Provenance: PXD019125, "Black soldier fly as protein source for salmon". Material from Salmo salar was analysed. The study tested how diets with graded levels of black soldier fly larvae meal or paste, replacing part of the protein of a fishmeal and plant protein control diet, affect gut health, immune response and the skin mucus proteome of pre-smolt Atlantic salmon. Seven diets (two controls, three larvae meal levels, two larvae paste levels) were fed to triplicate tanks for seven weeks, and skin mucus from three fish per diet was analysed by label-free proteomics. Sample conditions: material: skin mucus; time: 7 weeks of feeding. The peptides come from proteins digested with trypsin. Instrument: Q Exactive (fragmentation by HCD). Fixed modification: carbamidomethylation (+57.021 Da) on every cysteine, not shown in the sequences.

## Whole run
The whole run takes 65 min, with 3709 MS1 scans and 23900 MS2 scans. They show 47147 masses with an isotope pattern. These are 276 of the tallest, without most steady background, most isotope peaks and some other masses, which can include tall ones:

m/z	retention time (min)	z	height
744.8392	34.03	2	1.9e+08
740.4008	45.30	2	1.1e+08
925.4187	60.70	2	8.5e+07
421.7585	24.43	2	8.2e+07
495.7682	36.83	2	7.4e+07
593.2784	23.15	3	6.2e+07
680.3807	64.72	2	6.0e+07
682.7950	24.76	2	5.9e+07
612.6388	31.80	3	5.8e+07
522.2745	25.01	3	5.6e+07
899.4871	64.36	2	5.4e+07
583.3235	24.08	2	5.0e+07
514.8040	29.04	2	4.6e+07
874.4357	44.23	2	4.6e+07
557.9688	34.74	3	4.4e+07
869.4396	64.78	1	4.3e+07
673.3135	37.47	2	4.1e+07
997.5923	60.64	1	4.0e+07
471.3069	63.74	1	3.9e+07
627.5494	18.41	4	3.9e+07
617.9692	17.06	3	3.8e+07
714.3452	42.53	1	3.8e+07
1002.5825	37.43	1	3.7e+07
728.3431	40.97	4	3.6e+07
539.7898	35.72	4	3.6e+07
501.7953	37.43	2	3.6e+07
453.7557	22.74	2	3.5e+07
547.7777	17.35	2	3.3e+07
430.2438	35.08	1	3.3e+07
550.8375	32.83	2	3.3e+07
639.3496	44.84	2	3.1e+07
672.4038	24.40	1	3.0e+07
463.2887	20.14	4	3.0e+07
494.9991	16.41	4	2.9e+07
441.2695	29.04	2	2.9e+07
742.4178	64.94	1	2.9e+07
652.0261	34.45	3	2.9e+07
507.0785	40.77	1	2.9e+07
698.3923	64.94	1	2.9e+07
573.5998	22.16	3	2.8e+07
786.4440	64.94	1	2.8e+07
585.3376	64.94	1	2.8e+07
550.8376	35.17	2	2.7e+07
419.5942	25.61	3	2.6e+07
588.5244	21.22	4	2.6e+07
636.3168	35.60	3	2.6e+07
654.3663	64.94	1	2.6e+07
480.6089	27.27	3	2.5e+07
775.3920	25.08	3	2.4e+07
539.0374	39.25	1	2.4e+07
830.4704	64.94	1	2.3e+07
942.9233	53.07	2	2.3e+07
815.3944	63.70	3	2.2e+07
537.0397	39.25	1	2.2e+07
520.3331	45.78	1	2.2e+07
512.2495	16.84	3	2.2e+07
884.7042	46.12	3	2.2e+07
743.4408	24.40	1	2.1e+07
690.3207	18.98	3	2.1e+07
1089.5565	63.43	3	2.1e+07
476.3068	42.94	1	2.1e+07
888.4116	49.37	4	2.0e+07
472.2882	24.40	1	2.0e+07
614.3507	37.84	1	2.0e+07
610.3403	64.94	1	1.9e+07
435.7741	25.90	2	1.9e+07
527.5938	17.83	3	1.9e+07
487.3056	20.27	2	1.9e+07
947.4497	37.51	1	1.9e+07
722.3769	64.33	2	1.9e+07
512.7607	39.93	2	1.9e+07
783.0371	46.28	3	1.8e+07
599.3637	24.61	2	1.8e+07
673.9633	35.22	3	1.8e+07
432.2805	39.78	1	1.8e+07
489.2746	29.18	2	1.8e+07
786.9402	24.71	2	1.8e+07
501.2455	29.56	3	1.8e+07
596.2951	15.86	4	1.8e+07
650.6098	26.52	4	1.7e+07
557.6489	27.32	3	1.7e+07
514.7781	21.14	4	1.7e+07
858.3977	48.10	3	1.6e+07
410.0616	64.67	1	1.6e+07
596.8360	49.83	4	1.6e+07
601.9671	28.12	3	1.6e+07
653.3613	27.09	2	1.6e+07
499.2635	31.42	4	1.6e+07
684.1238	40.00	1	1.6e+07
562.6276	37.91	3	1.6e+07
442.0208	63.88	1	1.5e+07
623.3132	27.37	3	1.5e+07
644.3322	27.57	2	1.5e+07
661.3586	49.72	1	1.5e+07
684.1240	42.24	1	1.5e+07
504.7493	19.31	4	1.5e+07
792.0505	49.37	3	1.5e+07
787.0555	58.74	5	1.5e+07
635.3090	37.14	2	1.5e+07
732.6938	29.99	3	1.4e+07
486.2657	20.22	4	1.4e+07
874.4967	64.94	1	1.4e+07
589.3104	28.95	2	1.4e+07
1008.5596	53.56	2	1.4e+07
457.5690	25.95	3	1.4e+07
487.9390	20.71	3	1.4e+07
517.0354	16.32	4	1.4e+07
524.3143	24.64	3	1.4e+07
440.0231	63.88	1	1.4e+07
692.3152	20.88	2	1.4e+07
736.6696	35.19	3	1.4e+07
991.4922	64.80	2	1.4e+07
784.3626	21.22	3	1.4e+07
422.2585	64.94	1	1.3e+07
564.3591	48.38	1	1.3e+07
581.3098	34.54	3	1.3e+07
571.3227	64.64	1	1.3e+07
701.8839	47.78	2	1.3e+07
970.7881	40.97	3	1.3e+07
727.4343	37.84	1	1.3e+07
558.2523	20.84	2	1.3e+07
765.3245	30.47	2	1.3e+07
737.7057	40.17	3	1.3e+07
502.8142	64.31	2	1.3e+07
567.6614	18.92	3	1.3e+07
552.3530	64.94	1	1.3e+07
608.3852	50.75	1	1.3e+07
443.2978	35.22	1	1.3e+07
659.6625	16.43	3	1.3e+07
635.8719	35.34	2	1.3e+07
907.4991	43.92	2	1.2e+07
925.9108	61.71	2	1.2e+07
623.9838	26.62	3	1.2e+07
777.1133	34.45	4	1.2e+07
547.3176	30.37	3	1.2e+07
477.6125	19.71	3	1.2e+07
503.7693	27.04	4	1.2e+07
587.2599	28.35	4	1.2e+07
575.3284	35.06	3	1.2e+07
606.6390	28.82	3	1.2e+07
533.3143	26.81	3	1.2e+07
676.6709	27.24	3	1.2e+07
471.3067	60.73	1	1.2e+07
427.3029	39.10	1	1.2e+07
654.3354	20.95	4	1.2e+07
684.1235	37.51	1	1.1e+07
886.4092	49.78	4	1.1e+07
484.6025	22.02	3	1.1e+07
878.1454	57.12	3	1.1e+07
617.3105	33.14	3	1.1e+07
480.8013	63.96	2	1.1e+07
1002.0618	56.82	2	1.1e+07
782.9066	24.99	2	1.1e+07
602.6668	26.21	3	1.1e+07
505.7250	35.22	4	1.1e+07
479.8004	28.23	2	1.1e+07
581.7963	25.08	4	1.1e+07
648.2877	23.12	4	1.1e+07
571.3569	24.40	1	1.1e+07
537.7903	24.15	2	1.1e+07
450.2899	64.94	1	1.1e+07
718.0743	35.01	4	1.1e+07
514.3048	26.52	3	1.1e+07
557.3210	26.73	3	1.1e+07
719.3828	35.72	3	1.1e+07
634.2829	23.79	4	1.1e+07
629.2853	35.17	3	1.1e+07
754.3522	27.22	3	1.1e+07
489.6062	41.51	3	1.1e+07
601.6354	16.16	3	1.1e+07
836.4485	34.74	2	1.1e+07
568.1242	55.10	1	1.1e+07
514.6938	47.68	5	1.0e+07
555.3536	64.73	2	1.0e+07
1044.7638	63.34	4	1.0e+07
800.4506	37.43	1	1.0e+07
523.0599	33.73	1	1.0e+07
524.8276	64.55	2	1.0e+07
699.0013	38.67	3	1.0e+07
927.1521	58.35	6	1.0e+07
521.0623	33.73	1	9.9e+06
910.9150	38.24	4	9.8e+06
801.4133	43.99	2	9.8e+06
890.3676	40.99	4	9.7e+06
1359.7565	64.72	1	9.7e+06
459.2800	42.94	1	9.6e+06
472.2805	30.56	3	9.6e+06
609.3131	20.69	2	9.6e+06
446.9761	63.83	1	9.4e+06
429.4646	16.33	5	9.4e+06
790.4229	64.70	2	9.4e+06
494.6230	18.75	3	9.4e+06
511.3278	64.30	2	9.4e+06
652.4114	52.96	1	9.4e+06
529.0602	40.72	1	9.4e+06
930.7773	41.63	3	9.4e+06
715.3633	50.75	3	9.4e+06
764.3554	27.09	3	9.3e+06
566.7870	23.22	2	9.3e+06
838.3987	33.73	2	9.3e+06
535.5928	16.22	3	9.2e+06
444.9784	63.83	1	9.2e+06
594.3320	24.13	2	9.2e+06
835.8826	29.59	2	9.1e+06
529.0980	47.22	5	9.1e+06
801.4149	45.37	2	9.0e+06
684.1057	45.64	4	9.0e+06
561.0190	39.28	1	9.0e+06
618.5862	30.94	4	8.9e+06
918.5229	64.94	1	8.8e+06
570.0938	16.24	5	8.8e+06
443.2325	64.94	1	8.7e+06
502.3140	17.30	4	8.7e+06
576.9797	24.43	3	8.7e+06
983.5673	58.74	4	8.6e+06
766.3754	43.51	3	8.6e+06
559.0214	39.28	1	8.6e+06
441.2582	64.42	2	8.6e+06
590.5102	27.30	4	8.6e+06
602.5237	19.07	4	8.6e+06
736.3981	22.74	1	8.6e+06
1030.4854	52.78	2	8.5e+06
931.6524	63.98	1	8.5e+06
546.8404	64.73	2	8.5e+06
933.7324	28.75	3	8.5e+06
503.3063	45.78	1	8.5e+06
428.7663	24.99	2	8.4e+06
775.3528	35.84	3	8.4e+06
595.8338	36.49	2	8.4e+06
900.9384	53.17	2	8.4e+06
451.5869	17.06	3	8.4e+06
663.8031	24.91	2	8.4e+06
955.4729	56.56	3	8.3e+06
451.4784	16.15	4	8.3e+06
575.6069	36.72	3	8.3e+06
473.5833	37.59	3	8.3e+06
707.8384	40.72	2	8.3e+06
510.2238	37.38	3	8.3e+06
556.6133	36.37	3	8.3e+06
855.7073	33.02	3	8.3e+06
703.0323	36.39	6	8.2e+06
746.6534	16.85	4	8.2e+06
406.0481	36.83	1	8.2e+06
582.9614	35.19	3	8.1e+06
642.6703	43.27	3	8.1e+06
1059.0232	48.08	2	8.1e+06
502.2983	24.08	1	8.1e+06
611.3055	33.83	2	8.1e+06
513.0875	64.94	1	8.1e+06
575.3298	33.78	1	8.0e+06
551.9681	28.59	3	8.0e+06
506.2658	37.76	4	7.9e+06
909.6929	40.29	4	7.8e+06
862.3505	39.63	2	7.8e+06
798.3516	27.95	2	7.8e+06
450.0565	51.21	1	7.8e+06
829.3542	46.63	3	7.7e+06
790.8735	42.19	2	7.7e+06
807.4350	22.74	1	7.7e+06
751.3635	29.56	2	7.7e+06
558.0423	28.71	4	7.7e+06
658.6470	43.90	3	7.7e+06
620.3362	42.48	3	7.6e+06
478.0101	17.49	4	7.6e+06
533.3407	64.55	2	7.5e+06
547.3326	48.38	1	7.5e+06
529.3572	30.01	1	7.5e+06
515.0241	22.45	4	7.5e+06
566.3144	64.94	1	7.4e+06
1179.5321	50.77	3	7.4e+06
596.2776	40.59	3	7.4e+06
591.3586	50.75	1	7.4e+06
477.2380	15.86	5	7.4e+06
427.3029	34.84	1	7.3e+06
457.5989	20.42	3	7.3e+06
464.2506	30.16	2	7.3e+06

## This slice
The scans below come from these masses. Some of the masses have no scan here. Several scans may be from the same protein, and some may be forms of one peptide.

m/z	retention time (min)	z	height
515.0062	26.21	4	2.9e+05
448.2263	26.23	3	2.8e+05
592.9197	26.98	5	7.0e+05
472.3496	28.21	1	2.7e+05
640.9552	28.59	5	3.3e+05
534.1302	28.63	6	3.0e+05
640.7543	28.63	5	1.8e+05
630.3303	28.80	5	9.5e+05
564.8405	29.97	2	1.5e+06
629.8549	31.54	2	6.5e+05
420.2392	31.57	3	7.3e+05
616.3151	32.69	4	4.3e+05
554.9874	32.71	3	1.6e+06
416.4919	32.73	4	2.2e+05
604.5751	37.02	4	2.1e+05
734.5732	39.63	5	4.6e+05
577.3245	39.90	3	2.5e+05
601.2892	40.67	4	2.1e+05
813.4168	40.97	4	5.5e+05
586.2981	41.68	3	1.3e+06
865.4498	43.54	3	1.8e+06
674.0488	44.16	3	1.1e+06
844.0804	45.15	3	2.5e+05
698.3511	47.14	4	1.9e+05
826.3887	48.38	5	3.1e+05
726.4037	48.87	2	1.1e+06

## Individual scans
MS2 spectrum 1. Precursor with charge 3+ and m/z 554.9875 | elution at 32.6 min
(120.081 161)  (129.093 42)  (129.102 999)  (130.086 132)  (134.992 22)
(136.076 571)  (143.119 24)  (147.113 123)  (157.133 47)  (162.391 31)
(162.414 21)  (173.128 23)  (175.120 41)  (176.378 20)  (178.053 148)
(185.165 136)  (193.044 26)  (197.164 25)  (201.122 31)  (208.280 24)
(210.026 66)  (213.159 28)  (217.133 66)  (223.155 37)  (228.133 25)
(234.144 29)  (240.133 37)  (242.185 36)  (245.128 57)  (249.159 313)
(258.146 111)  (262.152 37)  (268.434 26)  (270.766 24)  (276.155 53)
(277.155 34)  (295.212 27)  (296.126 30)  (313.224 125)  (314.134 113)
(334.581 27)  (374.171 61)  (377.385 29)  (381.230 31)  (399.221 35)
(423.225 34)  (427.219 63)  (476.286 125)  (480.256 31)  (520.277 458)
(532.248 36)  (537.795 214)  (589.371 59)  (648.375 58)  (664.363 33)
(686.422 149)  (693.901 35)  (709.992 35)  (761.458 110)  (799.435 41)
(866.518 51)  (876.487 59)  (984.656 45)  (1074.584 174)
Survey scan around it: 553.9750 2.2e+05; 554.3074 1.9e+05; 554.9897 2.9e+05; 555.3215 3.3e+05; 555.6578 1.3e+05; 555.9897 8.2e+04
Interpreted peaks: 147.11 (y1), 276.16 (y2), 423.23 (y3), 520.28 (y4), 648.38 (y5), 761.46 (y6), 381.23 (y6++), 876.49 (y7), 1074.58 (y9), 537.80 (y9++), 693.90 (y12++), 277.16 (b2), 476.29 (b4), 589.37 (b5), 686.42 (b6), 129.10 (y1-H2O), 130.09 (y1-NH3), 258.15 (y2-H2O), 249.16 (a2), 217.13 (internal PF-CO), 242.19 (internal LK), 245.13 (internal PF), 296.13 (internal PTD-H2O), 313.22 (internal LKA), 314.13 (internal PTD), 374.17 (internal PFE), 427.22 (internal LPTD), 120.08 (imm F), 136.08 (imm Y)
ID: YLKALPTDLKPFEK (very strong)

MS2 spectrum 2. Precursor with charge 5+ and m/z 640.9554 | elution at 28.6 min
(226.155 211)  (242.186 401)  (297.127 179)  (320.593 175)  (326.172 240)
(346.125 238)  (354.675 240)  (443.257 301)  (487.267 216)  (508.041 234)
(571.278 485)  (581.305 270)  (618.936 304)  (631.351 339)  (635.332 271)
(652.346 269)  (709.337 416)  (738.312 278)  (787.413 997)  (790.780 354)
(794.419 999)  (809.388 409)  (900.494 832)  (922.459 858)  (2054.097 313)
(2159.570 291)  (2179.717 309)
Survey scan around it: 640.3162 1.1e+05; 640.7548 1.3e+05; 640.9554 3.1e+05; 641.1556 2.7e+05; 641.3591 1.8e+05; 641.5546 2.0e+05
Interpreted peaks: 571.28 (y4), 354.68 (y5++), 809.39 (y6), 922.46 (y7), 787.41 (y13++), 242.19 (b2), 326.17 (internal PID), 346.13 (internal SEE)
ID: LKMSEELSGGKLKPKPIDVQVITHHMQR at M+1 (weak)

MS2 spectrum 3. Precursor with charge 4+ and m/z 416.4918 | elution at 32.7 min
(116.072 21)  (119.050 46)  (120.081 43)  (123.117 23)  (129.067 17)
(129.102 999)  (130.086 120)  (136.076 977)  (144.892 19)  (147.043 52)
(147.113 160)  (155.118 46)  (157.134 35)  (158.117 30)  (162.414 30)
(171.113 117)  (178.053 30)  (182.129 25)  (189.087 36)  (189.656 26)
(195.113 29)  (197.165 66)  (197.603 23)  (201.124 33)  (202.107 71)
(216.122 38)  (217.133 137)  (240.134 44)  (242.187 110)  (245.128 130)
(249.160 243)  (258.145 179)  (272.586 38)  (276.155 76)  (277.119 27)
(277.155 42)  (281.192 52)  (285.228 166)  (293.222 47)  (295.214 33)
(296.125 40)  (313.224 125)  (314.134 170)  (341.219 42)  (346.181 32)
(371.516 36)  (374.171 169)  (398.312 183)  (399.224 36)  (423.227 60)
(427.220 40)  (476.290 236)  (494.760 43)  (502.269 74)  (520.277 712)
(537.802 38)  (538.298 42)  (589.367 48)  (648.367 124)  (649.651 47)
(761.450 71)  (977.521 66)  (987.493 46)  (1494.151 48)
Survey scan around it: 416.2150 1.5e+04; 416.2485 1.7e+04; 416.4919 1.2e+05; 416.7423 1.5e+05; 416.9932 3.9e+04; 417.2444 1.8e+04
The same neutral mass as scan 1, at another charge and at about the same time. Recurring here: scan 1's b5, y1, y2, y3, y4, y5, y6 and y9++.
Interpreted peaks: 147.11 (y1), 276.16 (y2), 423.23 (y3), 520.28 (y4), 648.37 (y5), 761.45 (y6), 977.52 (y8), 537.80 (y9++), 277.16 (b2), 476.29 (b4), 589.37 (b5), 129.10 (y1-H2O), 130.09 (y1-NH3), 258.15 (y2-H2O), 502.27 (y4-H2O), 249.16 (a2), 217.13 (internal PF-CO), 242.19 (internal LK), 245.13 (internal PF), 277.12 (internal FE), 296.13 (internal PTD-H2O), 313.22 (internal LKA), 314.13 (internal PTD), 374.17 (internal PFE), 427.22 (internal LPTD), 120.08 (imm F), 136.08 (imm Y), 538.30 (y9++ 13C)
ID: YLKALPTDLKPFEK (very strong)

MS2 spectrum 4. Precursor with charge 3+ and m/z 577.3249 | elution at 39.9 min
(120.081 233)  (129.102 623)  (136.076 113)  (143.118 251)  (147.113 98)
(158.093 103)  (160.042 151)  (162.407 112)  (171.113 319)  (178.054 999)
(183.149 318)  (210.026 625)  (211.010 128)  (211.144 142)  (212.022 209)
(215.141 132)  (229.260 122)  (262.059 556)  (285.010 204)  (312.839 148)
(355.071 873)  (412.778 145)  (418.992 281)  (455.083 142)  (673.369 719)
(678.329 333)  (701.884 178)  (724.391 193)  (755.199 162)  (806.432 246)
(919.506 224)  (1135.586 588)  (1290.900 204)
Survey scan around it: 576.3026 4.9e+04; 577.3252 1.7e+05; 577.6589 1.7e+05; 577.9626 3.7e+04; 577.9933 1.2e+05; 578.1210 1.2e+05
Interpreted peaks: 678.33 (y5), 806.43 (y6), 919.51 (y7), 1135.59 (y9), 673.37 (y11++), 171.11 (b2), 158.09 (y1-NH3), 143.12 (a2), 120.08 (imm F)
ID: LGITPLSELKQNFNR (strong)

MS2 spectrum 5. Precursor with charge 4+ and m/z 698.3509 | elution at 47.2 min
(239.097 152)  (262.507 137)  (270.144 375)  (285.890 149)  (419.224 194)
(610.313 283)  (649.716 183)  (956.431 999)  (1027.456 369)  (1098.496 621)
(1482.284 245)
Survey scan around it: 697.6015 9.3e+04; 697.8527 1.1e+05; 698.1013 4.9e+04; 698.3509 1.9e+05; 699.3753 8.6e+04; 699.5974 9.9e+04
Interpreted peaks: 610.31 (y4), 956.43 (y8), 1027.46 (y9), 1098.50 (y10), 270.14 (b3-H2O)
ID: STVLSLDWHPNN[+0.9840]VLLAAGSSDFKCR at M+2 (very weak); STVLSLDWHPN[+0.9840]NVLLAAGSSDFKCR at M+2 (very weak); STVLSLDWHPNNVLLAAGSSDFKCR at M+3 (very weak)
Deamidation and a 13C precursor both add about 1 Da.

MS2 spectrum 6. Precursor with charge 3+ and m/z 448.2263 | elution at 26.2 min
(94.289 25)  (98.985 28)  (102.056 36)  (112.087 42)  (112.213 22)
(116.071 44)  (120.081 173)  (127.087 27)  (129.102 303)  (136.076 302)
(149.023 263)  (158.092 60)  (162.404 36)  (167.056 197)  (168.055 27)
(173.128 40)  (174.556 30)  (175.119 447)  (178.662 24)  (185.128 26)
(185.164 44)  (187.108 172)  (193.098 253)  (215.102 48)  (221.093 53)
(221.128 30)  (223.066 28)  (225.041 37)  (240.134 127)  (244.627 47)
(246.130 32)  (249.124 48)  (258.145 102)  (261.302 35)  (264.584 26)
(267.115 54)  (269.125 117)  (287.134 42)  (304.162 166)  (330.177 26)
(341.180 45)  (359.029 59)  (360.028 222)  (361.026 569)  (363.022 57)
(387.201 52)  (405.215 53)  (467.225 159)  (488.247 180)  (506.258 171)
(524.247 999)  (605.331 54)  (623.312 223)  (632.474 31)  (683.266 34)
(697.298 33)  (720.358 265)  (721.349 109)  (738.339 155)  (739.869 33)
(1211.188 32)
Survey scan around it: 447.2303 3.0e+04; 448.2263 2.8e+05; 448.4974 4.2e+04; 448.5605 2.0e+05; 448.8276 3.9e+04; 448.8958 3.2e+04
Interpreted peaks: 175.12 (y1), 304.16 (y2), 467.23 (y3), 524.25 (y4), 623.31 (y5), 738.34 (y6), 258.15 (b2), 405.22 (b3), 506.26 (b4), 605.33 (b5), 720.36 (b6), 158.09 (y1-NH3), 287.13 (y2-NH3), 240.13 (b2-H2O), 387.20 (b3-H2O), 488.25 (b4-H2O), 244.63 (b4-H2O++), 187.11 (internal VD-CO), 193.10 (internal GY-CO), 215.10 (internal VD), 221.09 (internal GY), 221.13 (internal FT-CO), 249.12 (internal FT), 102.06 (imm E), 112.09 (imm R-NH3), 120.08 (imm F), 136.08 (imm Y)
ID: KEFTVDVGYER (very strong)

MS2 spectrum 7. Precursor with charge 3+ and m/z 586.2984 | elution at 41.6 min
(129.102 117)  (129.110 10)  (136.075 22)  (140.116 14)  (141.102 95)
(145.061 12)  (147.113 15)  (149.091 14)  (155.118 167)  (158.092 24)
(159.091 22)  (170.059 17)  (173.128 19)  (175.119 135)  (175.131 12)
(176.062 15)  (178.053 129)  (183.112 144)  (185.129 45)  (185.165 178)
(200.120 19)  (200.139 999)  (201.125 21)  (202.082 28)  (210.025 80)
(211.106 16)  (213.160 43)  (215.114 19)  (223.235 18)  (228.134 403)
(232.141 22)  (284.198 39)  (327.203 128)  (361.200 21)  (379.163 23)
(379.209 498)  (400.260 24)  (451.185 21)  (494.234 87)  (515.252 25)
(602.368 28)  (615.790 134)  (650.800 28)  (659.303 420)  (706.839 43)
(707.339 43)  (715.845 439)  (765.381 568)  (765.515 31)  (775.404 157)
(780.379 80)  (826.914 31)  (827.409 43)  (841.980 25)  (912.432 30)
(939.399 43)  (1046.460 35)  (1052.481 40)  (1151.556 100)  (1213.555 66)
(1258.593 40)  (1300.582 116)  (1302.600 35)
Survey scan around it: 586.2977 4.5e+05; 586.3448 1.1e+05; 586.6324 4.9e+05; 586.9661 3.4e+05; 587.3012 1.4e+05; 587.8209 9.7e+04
Interpreted peaks: 175.12 (y1), 232.14 (y2), 379.21 (y3), 494.23 (y4), 515.25 (y8++), 615.79 (y11++), 659.30 (y12++), 715.85 (y13++), 765.38 (y14++), 228.13 (b2), 327.20 (b3), 158.09 (y1-NH3), 215.11 (y2-NH3), 361.20 (y3-H2O), 780.38 (y6-NH3), 1300.58 (y12-NH3), 706.84 (y13-H2O++), 707.34 (y13-NH3++), 211.11 (b2-NH3), 200.14 (a2), 145.06 (internal SG), 173.13 (internal LS-CO), 183.11 (internal LS-H2O), 185.17 (internal IV-CO), 201.13 (internal LS), 202.08 (internal SGG), 213.16 (internal IV)
ID: NIVLSGGSTMFRDFGR (very strong)

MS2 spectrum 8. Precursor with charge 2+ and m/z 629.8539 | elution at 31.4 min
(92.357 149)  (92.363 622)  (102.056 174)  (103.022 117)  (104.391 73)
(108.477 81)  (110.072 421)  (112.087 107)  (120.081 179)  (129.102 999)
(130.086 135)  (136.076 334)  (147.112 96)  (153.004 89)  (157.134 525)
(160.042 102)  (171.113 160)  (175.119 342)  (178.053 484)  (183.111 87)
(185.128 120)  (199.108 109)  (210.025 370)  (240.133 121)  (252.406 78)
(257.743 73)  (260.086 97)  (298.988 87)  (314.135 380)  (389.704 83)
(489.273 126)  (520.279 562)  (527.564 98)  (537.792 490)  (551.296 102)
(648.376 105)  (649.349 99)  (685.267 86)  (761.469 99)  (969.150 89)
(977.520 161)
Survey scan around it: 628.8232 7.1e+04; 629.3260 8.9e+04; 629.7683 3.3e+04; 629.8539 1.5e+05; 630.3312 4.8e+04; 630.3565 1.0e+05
Against scan 3, this peptide measures about 404.24 Da lighter. Shared peaks include scan 3's y1, y4, y5, y8 and y9++. Shifted by that mass: scan 3's b5 to 185.13 (b2 here).
Interpreted peaks: 147.11 (y1), 520.28 (y4), 648.38 (y5), 761.47 (y6), 977.52 (y8), 489.27 (y8++), 537.79 (y9++), 185.13 (b2), 129.10 (y1-H2O), 130.09 (y1-NH3), 157.13 (a2), 314.14 (internal PTD), 102.06 (imm E), 120.08 (imm F)
ID: ALPTDLKPFEK (very strong)

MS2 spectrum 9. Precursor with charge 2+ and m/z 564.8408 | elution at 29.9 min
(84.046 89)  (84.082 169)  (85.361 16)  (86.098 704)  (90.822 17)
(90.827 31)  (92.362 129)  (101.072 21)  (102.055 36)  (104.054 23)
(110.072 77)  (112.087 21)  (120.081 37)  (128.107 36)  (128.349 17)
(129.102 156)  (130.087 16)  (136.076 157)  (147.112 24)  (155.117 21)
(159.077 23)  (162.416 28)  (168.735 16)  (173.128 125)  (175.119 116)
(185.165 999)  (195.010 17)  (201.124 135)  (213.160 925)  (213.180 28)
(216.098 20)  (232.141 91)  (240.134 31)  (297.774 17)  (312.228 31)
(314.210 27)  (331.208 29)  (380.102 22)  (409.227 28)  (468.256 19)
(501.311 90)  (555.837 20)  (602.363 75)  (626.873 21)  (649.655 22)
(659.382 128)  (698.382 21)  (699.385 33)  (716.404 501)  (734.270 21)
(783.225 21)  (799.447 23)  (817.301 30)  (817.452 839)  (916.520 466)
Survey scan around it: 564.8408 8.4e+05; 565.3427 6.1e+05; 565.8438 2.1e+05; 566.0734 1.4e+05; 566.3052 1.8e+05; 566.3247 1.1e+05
Interpreted peaks: 175.12 (y1), 232.14 (y2), 331.21 (y3), 501.31 (y5), 602.36 (y6), 659.38 (y7), 716.40 (y8), 817.45 (y9), 409.23 (y9++), 916.52 (y10), 213.16 (b2), 312.23 (b3), 799.45 (y9-H2O), 185.17 (a2), 555.84 (precursor-H2O++), 159.08 (internal TG), 173.13 (internal VT-CO), 201.12 (internal VT), 216.10 (internal TGG), 86.10 (imm L/I), 112.09 (imm R-NH3)
ID: VLVTGGTGLVGR (very strong)

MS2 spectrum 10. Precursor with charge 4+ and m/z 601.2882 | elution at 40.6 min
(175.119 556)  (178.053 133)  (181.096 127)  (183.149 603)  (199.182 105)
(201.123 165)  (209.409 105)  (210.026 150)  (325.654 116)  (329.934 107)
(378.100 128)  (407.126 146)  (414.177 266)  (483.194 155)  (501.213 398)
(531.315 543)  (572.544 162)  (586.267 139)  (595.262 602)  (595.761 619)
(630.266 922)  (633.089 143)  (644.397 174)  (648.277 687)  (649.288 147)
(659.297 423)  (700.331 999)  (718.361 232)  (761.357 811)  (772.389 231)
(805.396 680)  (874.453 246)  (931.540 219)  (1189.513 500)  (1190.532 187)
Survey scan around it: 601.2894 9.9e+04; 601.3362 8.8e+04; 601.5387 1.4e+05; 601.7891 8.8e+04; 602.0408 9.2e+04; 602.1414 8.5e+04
Interpreted peaks: 175.12 (y1), 718.36 (y5), 805.40 (y6), 1189.51 (y9), 595.26 (y9++), 700.33 (y11++), 414.18 (b3), 501.21 (b4), 648.28 (b5), 761.36 (b6), 874.45 (b7), 483.19 (b4-H2O), 630.27 (b5-H2O), 201.12 (internal IS), 595.76 (y9++ 13C)
ID: [+42.0106]-AYHSFLLEPISCHSWNKDR (very strong)

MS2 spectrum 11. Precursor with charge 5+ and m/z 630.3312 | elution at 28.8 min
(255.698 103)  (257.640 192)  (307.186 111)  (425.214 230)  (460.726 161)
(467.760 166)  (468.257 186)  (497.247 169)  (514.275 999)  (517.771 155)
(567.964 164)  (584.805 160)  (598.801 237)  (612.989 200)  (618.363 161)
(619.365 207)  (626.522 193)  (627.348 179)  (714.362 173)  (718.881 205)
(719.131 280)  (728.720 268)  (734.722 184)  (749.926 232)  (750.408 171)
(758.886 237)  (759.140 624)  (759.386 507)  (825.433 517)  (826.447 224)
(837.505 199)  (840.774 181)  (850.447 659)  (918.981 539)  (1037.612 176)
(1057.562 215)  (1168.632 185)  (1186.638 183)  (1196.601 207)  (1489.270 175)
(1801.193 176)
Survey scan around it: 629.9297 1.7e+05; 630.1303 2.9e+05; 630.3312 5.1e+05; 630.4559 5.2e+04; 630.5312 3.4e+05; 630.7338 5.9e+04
Interpreted peaks: 514.28 (y5), 257.64 (y5++), 627.35 (y6), 837.51 (y8), 618.36 (y11++), 850.45 (y15++), 918.98 (y16++), 612.99 (y16+++), 728.72 (y19+++), 825.43 (b7), 1196.60 (b10), 598.80 (b10++), 497.25 (y5-NH3), 758.89 (b13-NH3++), 626.52 (precursor-NH3^5), 759.39 (b13-NH3++ 13C)
ID: LCARPNLHAYLHSDDFKNRPIIPGNRA at M+2 (strong)

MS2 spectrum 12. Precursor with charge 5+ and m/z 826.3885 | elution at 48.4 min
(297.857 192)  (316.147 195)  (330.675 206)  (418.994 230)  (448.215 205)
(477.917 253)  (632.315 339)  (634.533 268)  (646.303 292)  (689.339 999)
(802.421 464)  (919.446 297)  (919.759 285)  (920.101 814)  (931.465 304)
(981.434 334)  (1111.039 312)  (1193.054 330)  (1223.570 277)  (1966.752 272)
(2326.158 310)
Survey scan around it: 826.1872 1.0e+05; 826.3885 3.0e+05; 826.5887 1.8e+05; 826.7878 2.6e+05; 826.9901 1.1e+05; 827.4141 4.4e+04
Interpreted peaks: 632.32 (y5), 689.34 (y6), 802.42 (y7), 931.47 (y8), 1223.57 (y10), 981.43 (b9-H2O)
ID: YAVWFGGSMLASTPEFYQVCHTKKDYEEIGPSICR at M+1 (weak)

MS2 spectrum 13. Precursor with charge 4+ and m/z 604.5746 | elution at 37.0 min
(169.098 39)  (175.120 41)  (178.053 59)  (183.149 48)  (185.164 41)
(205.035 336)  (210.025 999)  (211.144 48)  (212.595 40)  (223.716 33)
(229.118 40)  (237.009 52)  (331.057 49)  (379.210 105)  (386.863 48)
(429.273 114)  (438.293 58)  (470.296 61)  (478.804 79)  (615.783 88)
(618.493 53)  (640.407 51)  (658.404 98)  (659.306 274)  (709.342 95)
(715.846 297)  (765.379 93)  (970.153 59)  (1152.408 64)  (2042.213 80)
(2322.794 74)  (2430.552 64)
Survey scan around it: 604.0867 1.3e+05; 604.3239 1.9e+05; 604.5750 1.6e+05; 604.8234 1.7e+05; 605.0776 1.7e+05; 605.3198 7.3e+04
Interpreted peaks: 175.12 (y1), 379.21 (y3), 615.78 (y11++), 659.31 (y12++), 715.85 (y13++), 765.38 (y14++), 658.40 (b5)
ID: RPLYKNIVLSGGSTMFRDFGR at M+1 (strong)

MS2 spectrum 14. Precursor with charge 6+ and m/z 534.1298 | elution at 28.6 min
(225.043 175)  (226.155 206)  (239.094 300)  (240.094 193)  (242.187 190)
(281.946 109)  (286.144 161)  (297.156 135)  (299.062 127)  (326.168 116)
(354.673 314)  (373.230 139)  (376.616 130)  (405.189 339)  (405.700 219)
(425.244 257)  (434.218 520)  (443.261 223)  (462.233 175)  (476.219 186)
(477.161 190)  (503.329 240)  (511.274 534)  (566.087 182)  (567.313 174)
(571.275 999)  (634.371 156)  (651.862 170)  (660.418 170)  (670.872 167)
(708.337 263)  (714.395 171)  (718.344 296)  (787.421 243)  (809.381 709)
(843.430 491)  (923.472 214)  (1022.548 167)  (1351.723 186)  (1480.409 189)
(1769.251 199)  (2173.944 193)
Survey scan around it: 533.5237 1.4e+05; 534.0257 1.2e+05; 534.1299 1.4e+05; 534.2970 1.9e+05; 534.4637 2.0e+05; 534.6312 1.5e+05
Interpreted peaks: 434.22 (y3), 571.28 (y4), 286.14 (y4++), 708.34 (y5), 354.67 (y5++), 809.38 (y6), 405.19 (y6++), 511.27 (y8++), 787.42 (y13++), 242.19 (b2), 373.23 (b3), 718.34 (b6), 226.16 (internal KP), 425.24 (internal PIDV), 476.22 (internal KMSE)
ID: LKMSEELSGGKLKPKPIDVQVITHHMQR (strong)

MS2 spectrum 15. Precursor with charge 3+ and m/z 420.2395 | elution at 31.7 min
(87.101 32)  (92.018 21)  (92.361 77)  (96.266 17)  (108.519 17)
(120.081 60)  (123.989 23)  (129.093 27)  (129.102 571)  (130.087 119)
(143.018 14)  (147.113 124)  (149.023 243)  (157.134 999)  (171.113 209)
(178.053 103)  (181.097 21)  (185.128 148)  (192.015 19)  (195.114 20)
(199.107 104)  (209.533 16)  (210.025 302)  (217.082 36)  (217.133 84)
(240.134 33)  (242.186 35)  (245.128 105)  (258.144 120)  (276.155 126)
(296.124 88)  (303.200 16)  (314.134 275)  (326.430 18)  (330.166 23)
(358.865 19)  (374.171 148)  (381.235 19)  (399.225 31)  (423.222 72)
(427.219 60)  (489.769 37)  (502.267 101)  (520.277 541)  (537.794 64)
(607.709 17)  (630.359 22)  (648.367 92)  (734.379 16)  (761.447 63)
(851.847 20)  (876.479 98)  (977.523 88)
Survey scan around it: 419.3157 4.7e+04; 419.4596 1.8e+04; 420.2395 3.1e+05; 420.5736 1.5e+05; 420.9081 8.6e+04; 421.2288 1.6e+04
The same neutral mass as scan 8, in a different charge state and at about the same time. The peaks in common include that scan's b2, y1, y4, y5, y8 and y9++.
Interpreted peaks: 147.11 (y1), 276.16 (y2), 423.22 (y3), 520.28 (y4), 648.37 (y5), 761.45 (y6), 381.24 (y6++), 876.48 (y7), 977.52 (y8), 537.79 (y9++), 358.87 (y9+++), 185.13 (b2), 129.10 (y1-H2O), 130.09 (y1-NH3), 258.14 (y2-H2O), 502.27 (y4-H2O), 630.36 (y5-H2O), 157.13 (a2), 171.11 (internal PT-CO), 181.10 (internal PT-H2O), 199.11 (internal PT), 217.08 (internal TD), 217.13 (internal PF-CO), 242.19 (internal LK), 245.13 (internal PF), 296.12 (internal PTD-H2O), 314.13 (internal PTD), 330.17 (internal TDL), 374.17 (internal PFE), 427.22 (internal LPTD), 120.08 (imm F)
ID: ALPTDLKPFEK (very strong)

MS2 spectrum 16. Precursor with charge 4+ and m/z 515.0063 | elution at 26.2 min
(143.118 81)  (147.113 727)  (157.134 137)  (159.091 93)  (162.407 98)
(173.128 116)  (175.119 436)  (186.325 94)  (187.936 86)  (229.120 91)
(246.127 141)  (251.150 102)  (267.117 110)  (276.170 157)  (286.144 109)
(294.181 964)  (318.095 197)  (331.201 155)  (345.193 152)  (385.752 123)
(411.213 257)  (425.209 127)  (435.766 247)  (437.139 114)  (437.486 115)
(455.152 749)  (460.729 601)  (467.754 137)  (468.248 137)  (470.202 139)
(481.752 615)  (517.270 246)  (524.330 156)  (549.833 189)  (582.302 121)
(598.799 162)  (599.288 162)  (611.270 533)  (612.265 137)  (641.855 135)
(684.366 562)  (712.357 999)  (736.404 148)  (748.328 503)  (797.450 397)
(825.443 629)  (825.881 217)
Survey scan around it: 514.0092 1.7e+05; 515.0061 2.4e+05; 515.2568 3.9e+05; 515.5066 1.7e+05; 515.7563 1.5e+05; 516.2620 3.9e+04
Interpreted peaks: 147.11 (y1), 294.18 (y2), 611.27 (y5), 748.33 (y6), 712.36 (b6), 825.44 (b7), 481.75 (b8++), 517.27 (b9++), 598.80 (b10++), 276.17 (y2-H2O), 246.13 (a2), 684.37 (a6), 797.45 (a7), 251.15 (internal LH), 318.10 (internal SDD), 455.15 (internal HSDD)
ID: LCARPNLHAYLHSDDFK (very strong)

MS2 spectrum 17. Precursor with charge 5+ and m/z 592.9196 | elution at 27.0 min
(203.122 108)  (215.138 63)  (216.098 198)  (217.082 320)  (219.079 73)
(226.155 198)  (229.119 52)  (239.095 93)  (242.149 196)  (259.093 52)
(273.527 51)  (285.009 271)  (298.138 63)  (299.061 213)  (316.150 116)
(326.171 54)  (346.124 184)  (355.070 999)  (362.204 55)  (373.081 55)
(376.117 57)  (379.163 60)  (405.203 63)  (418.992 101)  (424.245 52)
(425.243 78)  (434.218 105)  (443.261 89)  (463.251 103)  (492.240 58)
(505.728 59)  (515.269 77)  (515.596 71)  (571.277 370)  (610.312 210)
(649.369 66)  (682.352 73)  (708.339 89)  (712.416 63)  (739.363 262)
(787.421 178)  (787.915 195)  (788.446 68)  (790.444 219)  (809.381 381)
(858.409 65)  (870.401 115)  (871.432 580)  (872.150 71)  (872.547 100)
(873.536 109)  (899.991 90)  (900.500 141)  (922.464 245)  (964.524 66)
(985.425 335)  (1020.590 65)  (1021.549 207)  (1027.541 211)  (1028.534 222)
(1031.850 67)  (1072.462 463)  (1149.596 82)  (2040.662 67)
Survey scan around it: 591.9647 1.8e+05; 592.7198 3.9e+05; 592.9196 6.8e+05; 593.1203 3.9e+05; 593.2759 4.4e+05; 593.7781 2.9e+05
Interpreted peaks: 434.22 (y3), 571.28 (y4), 708.34 (y5), 809.38 (y6), 405.20 (y6++), 922.46 (y7), 1021.55 (y8), 1149.60 (y9), 682.35 (y11++), 787.42 (y13++), 899.99 (y15++), 1020.59 (y17++), 790.44 (y21+++), 219.08 (b2), 326.17 (internal PID), 346.12 (internal SEE), 425.24 (internal PIDV), 900.50 (y15++ 13C)
ID: MSEELSGGKLKPKPIDVQVITHHMQR at M+2 (very strong)

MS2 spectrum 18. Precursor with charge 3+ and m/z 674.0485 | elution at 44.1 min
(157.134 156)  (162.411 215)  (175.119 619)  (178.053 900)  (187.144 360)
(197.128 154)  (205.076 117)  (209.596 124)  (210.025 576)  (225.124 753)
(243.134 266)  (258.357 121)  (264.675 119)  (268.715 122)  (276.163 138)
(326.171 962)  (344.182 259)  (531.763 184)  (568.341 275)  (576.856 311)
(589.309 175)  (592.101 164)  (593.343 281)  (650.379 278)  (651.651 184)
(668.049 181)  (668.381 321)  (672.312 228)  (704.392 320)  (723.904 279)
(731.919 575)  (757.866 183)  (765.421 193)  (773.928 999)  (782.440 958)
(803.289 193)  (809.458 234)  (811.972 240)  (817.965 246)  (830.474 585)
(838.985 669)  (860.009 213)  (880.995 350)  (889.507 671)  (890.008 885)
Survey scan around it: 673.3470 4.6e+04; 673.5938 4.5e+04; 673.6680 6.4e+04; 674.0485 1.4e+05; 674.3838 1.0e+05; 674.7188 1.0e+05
Interpreted peaks: 175.12 (y1), 576.86 (y10++), 731.92 (y12++), 782.44 (y13++), 838.99 (y14++), 889.51 (y15++), 593.34 (y15+++), 243.13 (b2), 344.18 (b3), 568.34 (y10-NH3++), 773.93 (y13-NH3++), 830.47 (y14-NH3++), 881.00 (y15-NH3++), 225.12 (b2-H2O), 326.17 (b3-H2O), 668.05 (precursor-H2O+++), 668.38 (precursor-NH3+++), 197.13 (internal PV), 890.01 (y15++ 13C)
ID: [+42.0106]-SLTLTYFPVRGRAEVIR (strong)

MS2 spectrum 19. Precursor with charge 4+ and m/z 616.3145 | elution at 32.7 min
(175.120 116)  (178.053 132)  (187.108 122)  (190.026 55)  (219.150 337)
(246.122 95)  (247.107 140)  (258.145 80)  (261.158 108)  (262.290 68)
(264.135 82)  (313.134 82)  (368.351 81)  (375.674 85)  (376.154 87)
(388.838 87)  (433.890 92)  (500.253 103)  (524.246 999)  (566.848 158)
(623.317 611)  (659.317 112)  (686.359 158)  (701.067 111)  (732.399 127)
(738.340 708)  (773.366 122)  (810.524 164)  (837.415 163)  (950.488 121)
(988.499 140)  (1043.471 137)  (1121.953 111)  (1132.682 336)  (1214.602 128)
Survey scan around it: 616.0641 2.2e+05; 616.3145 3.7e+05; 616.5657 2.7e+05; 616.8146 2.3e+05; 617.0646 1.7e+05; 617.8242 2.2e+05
Interpreted peaks: 175.12 (y1), 524.25 (y4), 623.32 (y5), 738.34 (y6), 837.42 (y7), 376.15 (b3-NH3), 659.32 (b6-H2O), 773.37 (b7-H2O), 264.14 (a2), 258.15 (internal KE)
ID: QYTGINNISKKEFTVDVGYER at M+1 (strong)

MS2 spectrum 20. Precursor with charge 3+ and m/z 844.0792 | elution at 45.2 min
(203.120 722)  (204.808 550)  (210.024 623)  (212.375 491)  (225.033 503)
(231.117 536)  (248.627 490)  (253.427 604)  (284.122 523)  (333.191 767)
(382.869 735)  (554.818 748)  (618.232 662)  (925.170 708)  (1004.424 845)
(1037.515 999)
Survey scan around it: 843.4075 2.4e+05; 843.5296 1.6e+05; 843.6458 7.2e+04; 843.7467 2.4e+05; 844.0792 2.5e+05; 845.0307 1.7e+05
Interpreted peaks: 333.19 (y2), 1037.52 (y8), 231.12 (b2), 203.12 (a2)
ID: VMLKDQGAEFDEKVITMEMWK at M+2 (weak)

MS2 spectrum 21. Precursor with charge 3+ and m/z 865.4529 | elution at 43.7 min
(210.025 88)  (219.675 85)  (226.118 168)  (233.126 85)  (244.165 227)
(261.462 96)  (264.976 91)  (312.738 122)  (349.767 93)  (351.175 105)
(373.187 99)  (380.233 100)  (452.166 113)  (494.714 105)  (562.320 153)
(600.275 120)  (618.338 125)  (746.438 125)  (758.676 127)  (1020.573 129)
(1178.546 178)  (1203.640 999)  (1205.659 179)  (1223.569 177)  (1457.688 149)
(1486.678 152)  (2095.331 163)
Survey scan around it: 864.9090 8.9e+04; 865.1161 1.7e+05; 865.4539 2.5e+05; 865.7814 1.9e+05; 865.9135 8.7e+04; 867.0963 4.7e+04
Interpreted peaks: 562.32 (y5), 746.44 (y7), 1203.64 (y11), 1178.55 (b11), 373.19 (internal PQF)
ID: LGYAGNTEPQFIVPSCIAIKESAK at M+1 (weak); IGYAGNTEPQFIVPSCIAIKESAK at M+1 (very weak)
The I/L forms fit the peaks equally well.

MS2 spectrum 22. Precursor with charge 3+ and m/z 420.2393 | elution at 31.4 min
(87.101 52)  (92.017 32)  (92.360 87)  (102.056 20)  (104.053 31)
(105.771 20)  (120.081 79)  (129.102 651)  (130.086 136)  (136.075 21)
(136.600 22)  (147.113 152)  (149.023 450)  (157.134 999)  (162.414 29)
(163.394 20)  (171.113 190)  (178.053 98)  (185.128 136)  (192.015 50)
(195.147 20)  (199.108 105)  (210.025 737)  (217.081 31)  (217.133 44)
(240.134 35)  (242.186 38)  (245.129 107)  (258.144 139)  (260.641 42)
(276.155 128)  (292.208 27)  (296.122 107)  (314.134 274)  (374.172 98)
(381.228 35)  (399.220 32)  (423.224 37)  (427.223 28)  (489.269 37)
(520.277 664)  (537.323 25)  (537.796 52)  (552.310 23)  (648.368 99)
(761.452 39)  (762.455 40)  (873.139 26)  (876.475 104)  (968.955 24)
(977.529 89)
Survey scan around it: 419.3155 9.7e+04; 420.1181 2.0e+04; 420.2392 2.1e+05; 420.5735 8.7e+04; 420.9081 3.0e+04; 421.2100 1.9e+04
The same precursor as scan 15 and at about the same time. Recurring here: scan 15's y3, y4, y5, y6, y6++, y7, y8 and y9++.
Interpreted peaks: 147.11 (y1), 276.16 (y2), 423.22 (y3), 520.28 (y4), 260.64 (y4++), 648.37 (y5), 761.45 (y6), 381.23 (y6++), 876.48 (y7), 977.53 (y8), 489.27 (y8++), 537.80 (y9++), 185.13 (b2), 129.10 (y1-H2O), 130.09 (y1-NH3), 258.14 (y2-H2O), 157.13 (a2), 171.11 (internal PT-CO), 199.11 (internal PT), 217.08 (internal TD), 217.13 (internal PF-CO), 242.19 (internal LK), 245.13 (internal PF), 296.12 (internal PTD-H2O), 314.13 (internal PTD), 374.17 (internal PFE), 102.06 (imm E), 120.08 (imm F)
ID: ALPTDLKPFEK (very strong)

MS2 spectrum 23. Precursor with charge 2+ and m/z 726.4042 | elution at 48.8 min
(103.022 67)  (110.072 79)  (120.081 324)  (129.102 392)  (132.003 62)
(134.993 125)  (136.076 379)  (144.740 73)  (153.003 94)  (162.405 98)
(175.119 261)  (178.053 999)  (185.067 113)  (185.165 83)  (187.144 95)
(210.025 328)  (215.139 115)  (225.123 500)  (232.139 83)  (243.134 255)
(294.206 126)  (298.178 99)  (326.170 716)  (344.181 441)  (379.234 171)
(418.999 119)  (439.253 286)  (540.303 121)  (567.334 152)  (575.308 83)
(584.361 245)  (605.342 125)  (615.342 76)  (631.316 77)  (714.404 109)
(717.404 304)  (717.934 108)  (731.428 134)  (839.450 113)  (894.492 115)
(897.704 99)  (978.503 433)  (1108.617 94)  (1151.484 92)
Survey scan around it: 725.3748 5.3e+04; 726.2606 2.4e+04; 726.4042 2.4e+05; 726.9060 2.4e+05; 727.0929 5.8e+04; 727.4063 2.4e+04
Compared with scan 18, this peptide measures about 568.33 Da lighter. Shared peaks include that scan's b2, b3 and y1. Shifted by that mass, divided by the ion's charge: that scan's y15++ to 605.34 (y10++ here).
Interpreted peaks: 175.12 (y1), 232.14 (y2), 584.36 (y5), 731.43 (y6), 894.49 (y7), 1108.62 (y9), 605.34 (y10++), 243.13 (b2), 344.18 (b3), 567.33 (y5-NH3), 714.40 (y6-NH3), 978.50 (y8-NH3), 225.12 (b2-H2O), 326.17 (b3-H2O), 439.25 (b4-H2O), 540.30 (b5-H2O), 215.14 (a2), 717.40 (precursor-H2O++), 120.08 (imm F), 136.08 (imm Y)
ID: [+42.0106]-SLTLTYFPVRGR (very strong)

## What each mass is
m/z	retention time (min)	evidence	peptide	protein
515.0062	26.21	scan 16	LCARPNLHAYLHSDDFK	GSTP1
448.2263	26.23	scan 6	KEFTVDVGYER	Actin-related protein 3 (A0A1S3PL98)
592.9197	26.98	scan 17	MSEELSGGKLKPKPIDVQVITHHMQR at M+2	Actin-related protein 3 (A0A1S3PL98)
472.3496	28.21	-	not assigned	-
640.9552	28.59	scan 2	LKMSEELSGGKLKPKPIDVQVITHHMQR at M+1 (uncertain)	Actin-related protein 3 (A0A1S3PL98), if the peptide is right
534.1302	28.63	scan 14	LKMSEELSGGKLKPKPIDVQVITHHMQR	Actin-related protein 3 (A0A1S3PL98)
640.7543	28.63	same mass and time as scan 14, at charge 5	LKMSEELSGGKLKPKPIDVQVITHHMQR	Actin-related protein 3 (A0A1S3PL98)
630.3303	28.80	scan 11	LCARPNLHAYLHSDDFKNRPIIPGNRA at M+2	GSTP1
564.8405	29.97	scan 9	VLVTGGTGLVGR	GDP-L-fucose synthase (A0A1S3L6X3)
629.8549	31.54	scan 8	ALPTDLKPFEK	GSTP1
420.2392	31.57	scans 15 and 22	ALPTDLKPFEK	GSTP1
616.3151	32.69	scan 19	QYTGINNISKKEFTVDVGYER at M+1	Actin-related protein 3 (A0A1S3PL98)
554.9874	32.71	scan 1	YLKALPTDLKPFEK	GSTP1
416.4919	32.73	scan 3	YLKALPTDLKPFEK	GSTP1
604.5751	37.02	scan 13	RPLYKNIVLSGGSTMFRDFGR at M+1	Actin-related protein 3 (A0A1S3PL98)
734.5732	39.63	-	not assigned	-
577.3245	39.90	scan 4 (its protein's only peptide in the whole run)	LGITPLSELKQNFNR	tpd52l1 (rests on one peptide)
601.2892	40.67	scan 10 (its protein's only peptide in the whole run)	[+42.0106]-AYHSFLLEPISCHSWNKDR	Actin-related protein 2/3 complex subunit (A0ABM3CIT6) (rests on one peptide)
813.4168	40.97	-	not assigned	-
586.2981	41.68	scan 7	NIVLSGGSTMFRDFGR	Actin-related protein 3 (A0A1S3PL98)
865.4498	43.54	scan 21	LGYAGNTEPQFIVPSCIAIKESAK at M+1 (only a guess)	Actin-related protein 3 (A0A1S3PL98), if the peptide is right
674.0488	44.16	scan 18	[+42.0106]-SLTLTYFPVRGRAEVIR	GSTP1
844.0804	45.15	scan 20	VMLKDQGAEFDEKVITMEMWK at M+2 (uncertain)	GSTP1, if the peptide is right
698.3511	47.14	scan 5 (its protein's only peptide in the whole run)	STVLSLDWHPNN[+0.9840]VLLAAGSSDFKCR at M+2 (only a guess)	Actin-related protein 2/3 complex subunit (A0ABM3CIT6), if the peptide is right (rests on one peptide)
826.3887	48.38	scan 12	YAVWFGGSMLASTPEFYQVCHTKKDYEEIGPSICR at M+1 (uncertain)	Actin-related protein 3 (A0A1S3PL98), if the peptide is right
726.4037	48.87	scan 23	[+42.0106]-SLTLTYFPVRGR	GSTP1

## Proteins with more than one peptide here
- Scans 1, 3, 8, 11, 15, 16, 18, 22 and 23: 6 peptides of Glutathione S-transferase (GSTP1, B5XC10). These scans cover residues 2-18, 118-131 and 181-207 of its 207 residues. Scan 20 may belong here too.
- Scans 6, 7, 13, 14, 17 and 19: 6 peptides of Actin-related protein 3 (LOC106586112, A0A1S3PL98). These scans cover residues 251-271, 309-329 and 343-370 of its 414 residues. Scans 2, 12 and 21 may belong here too.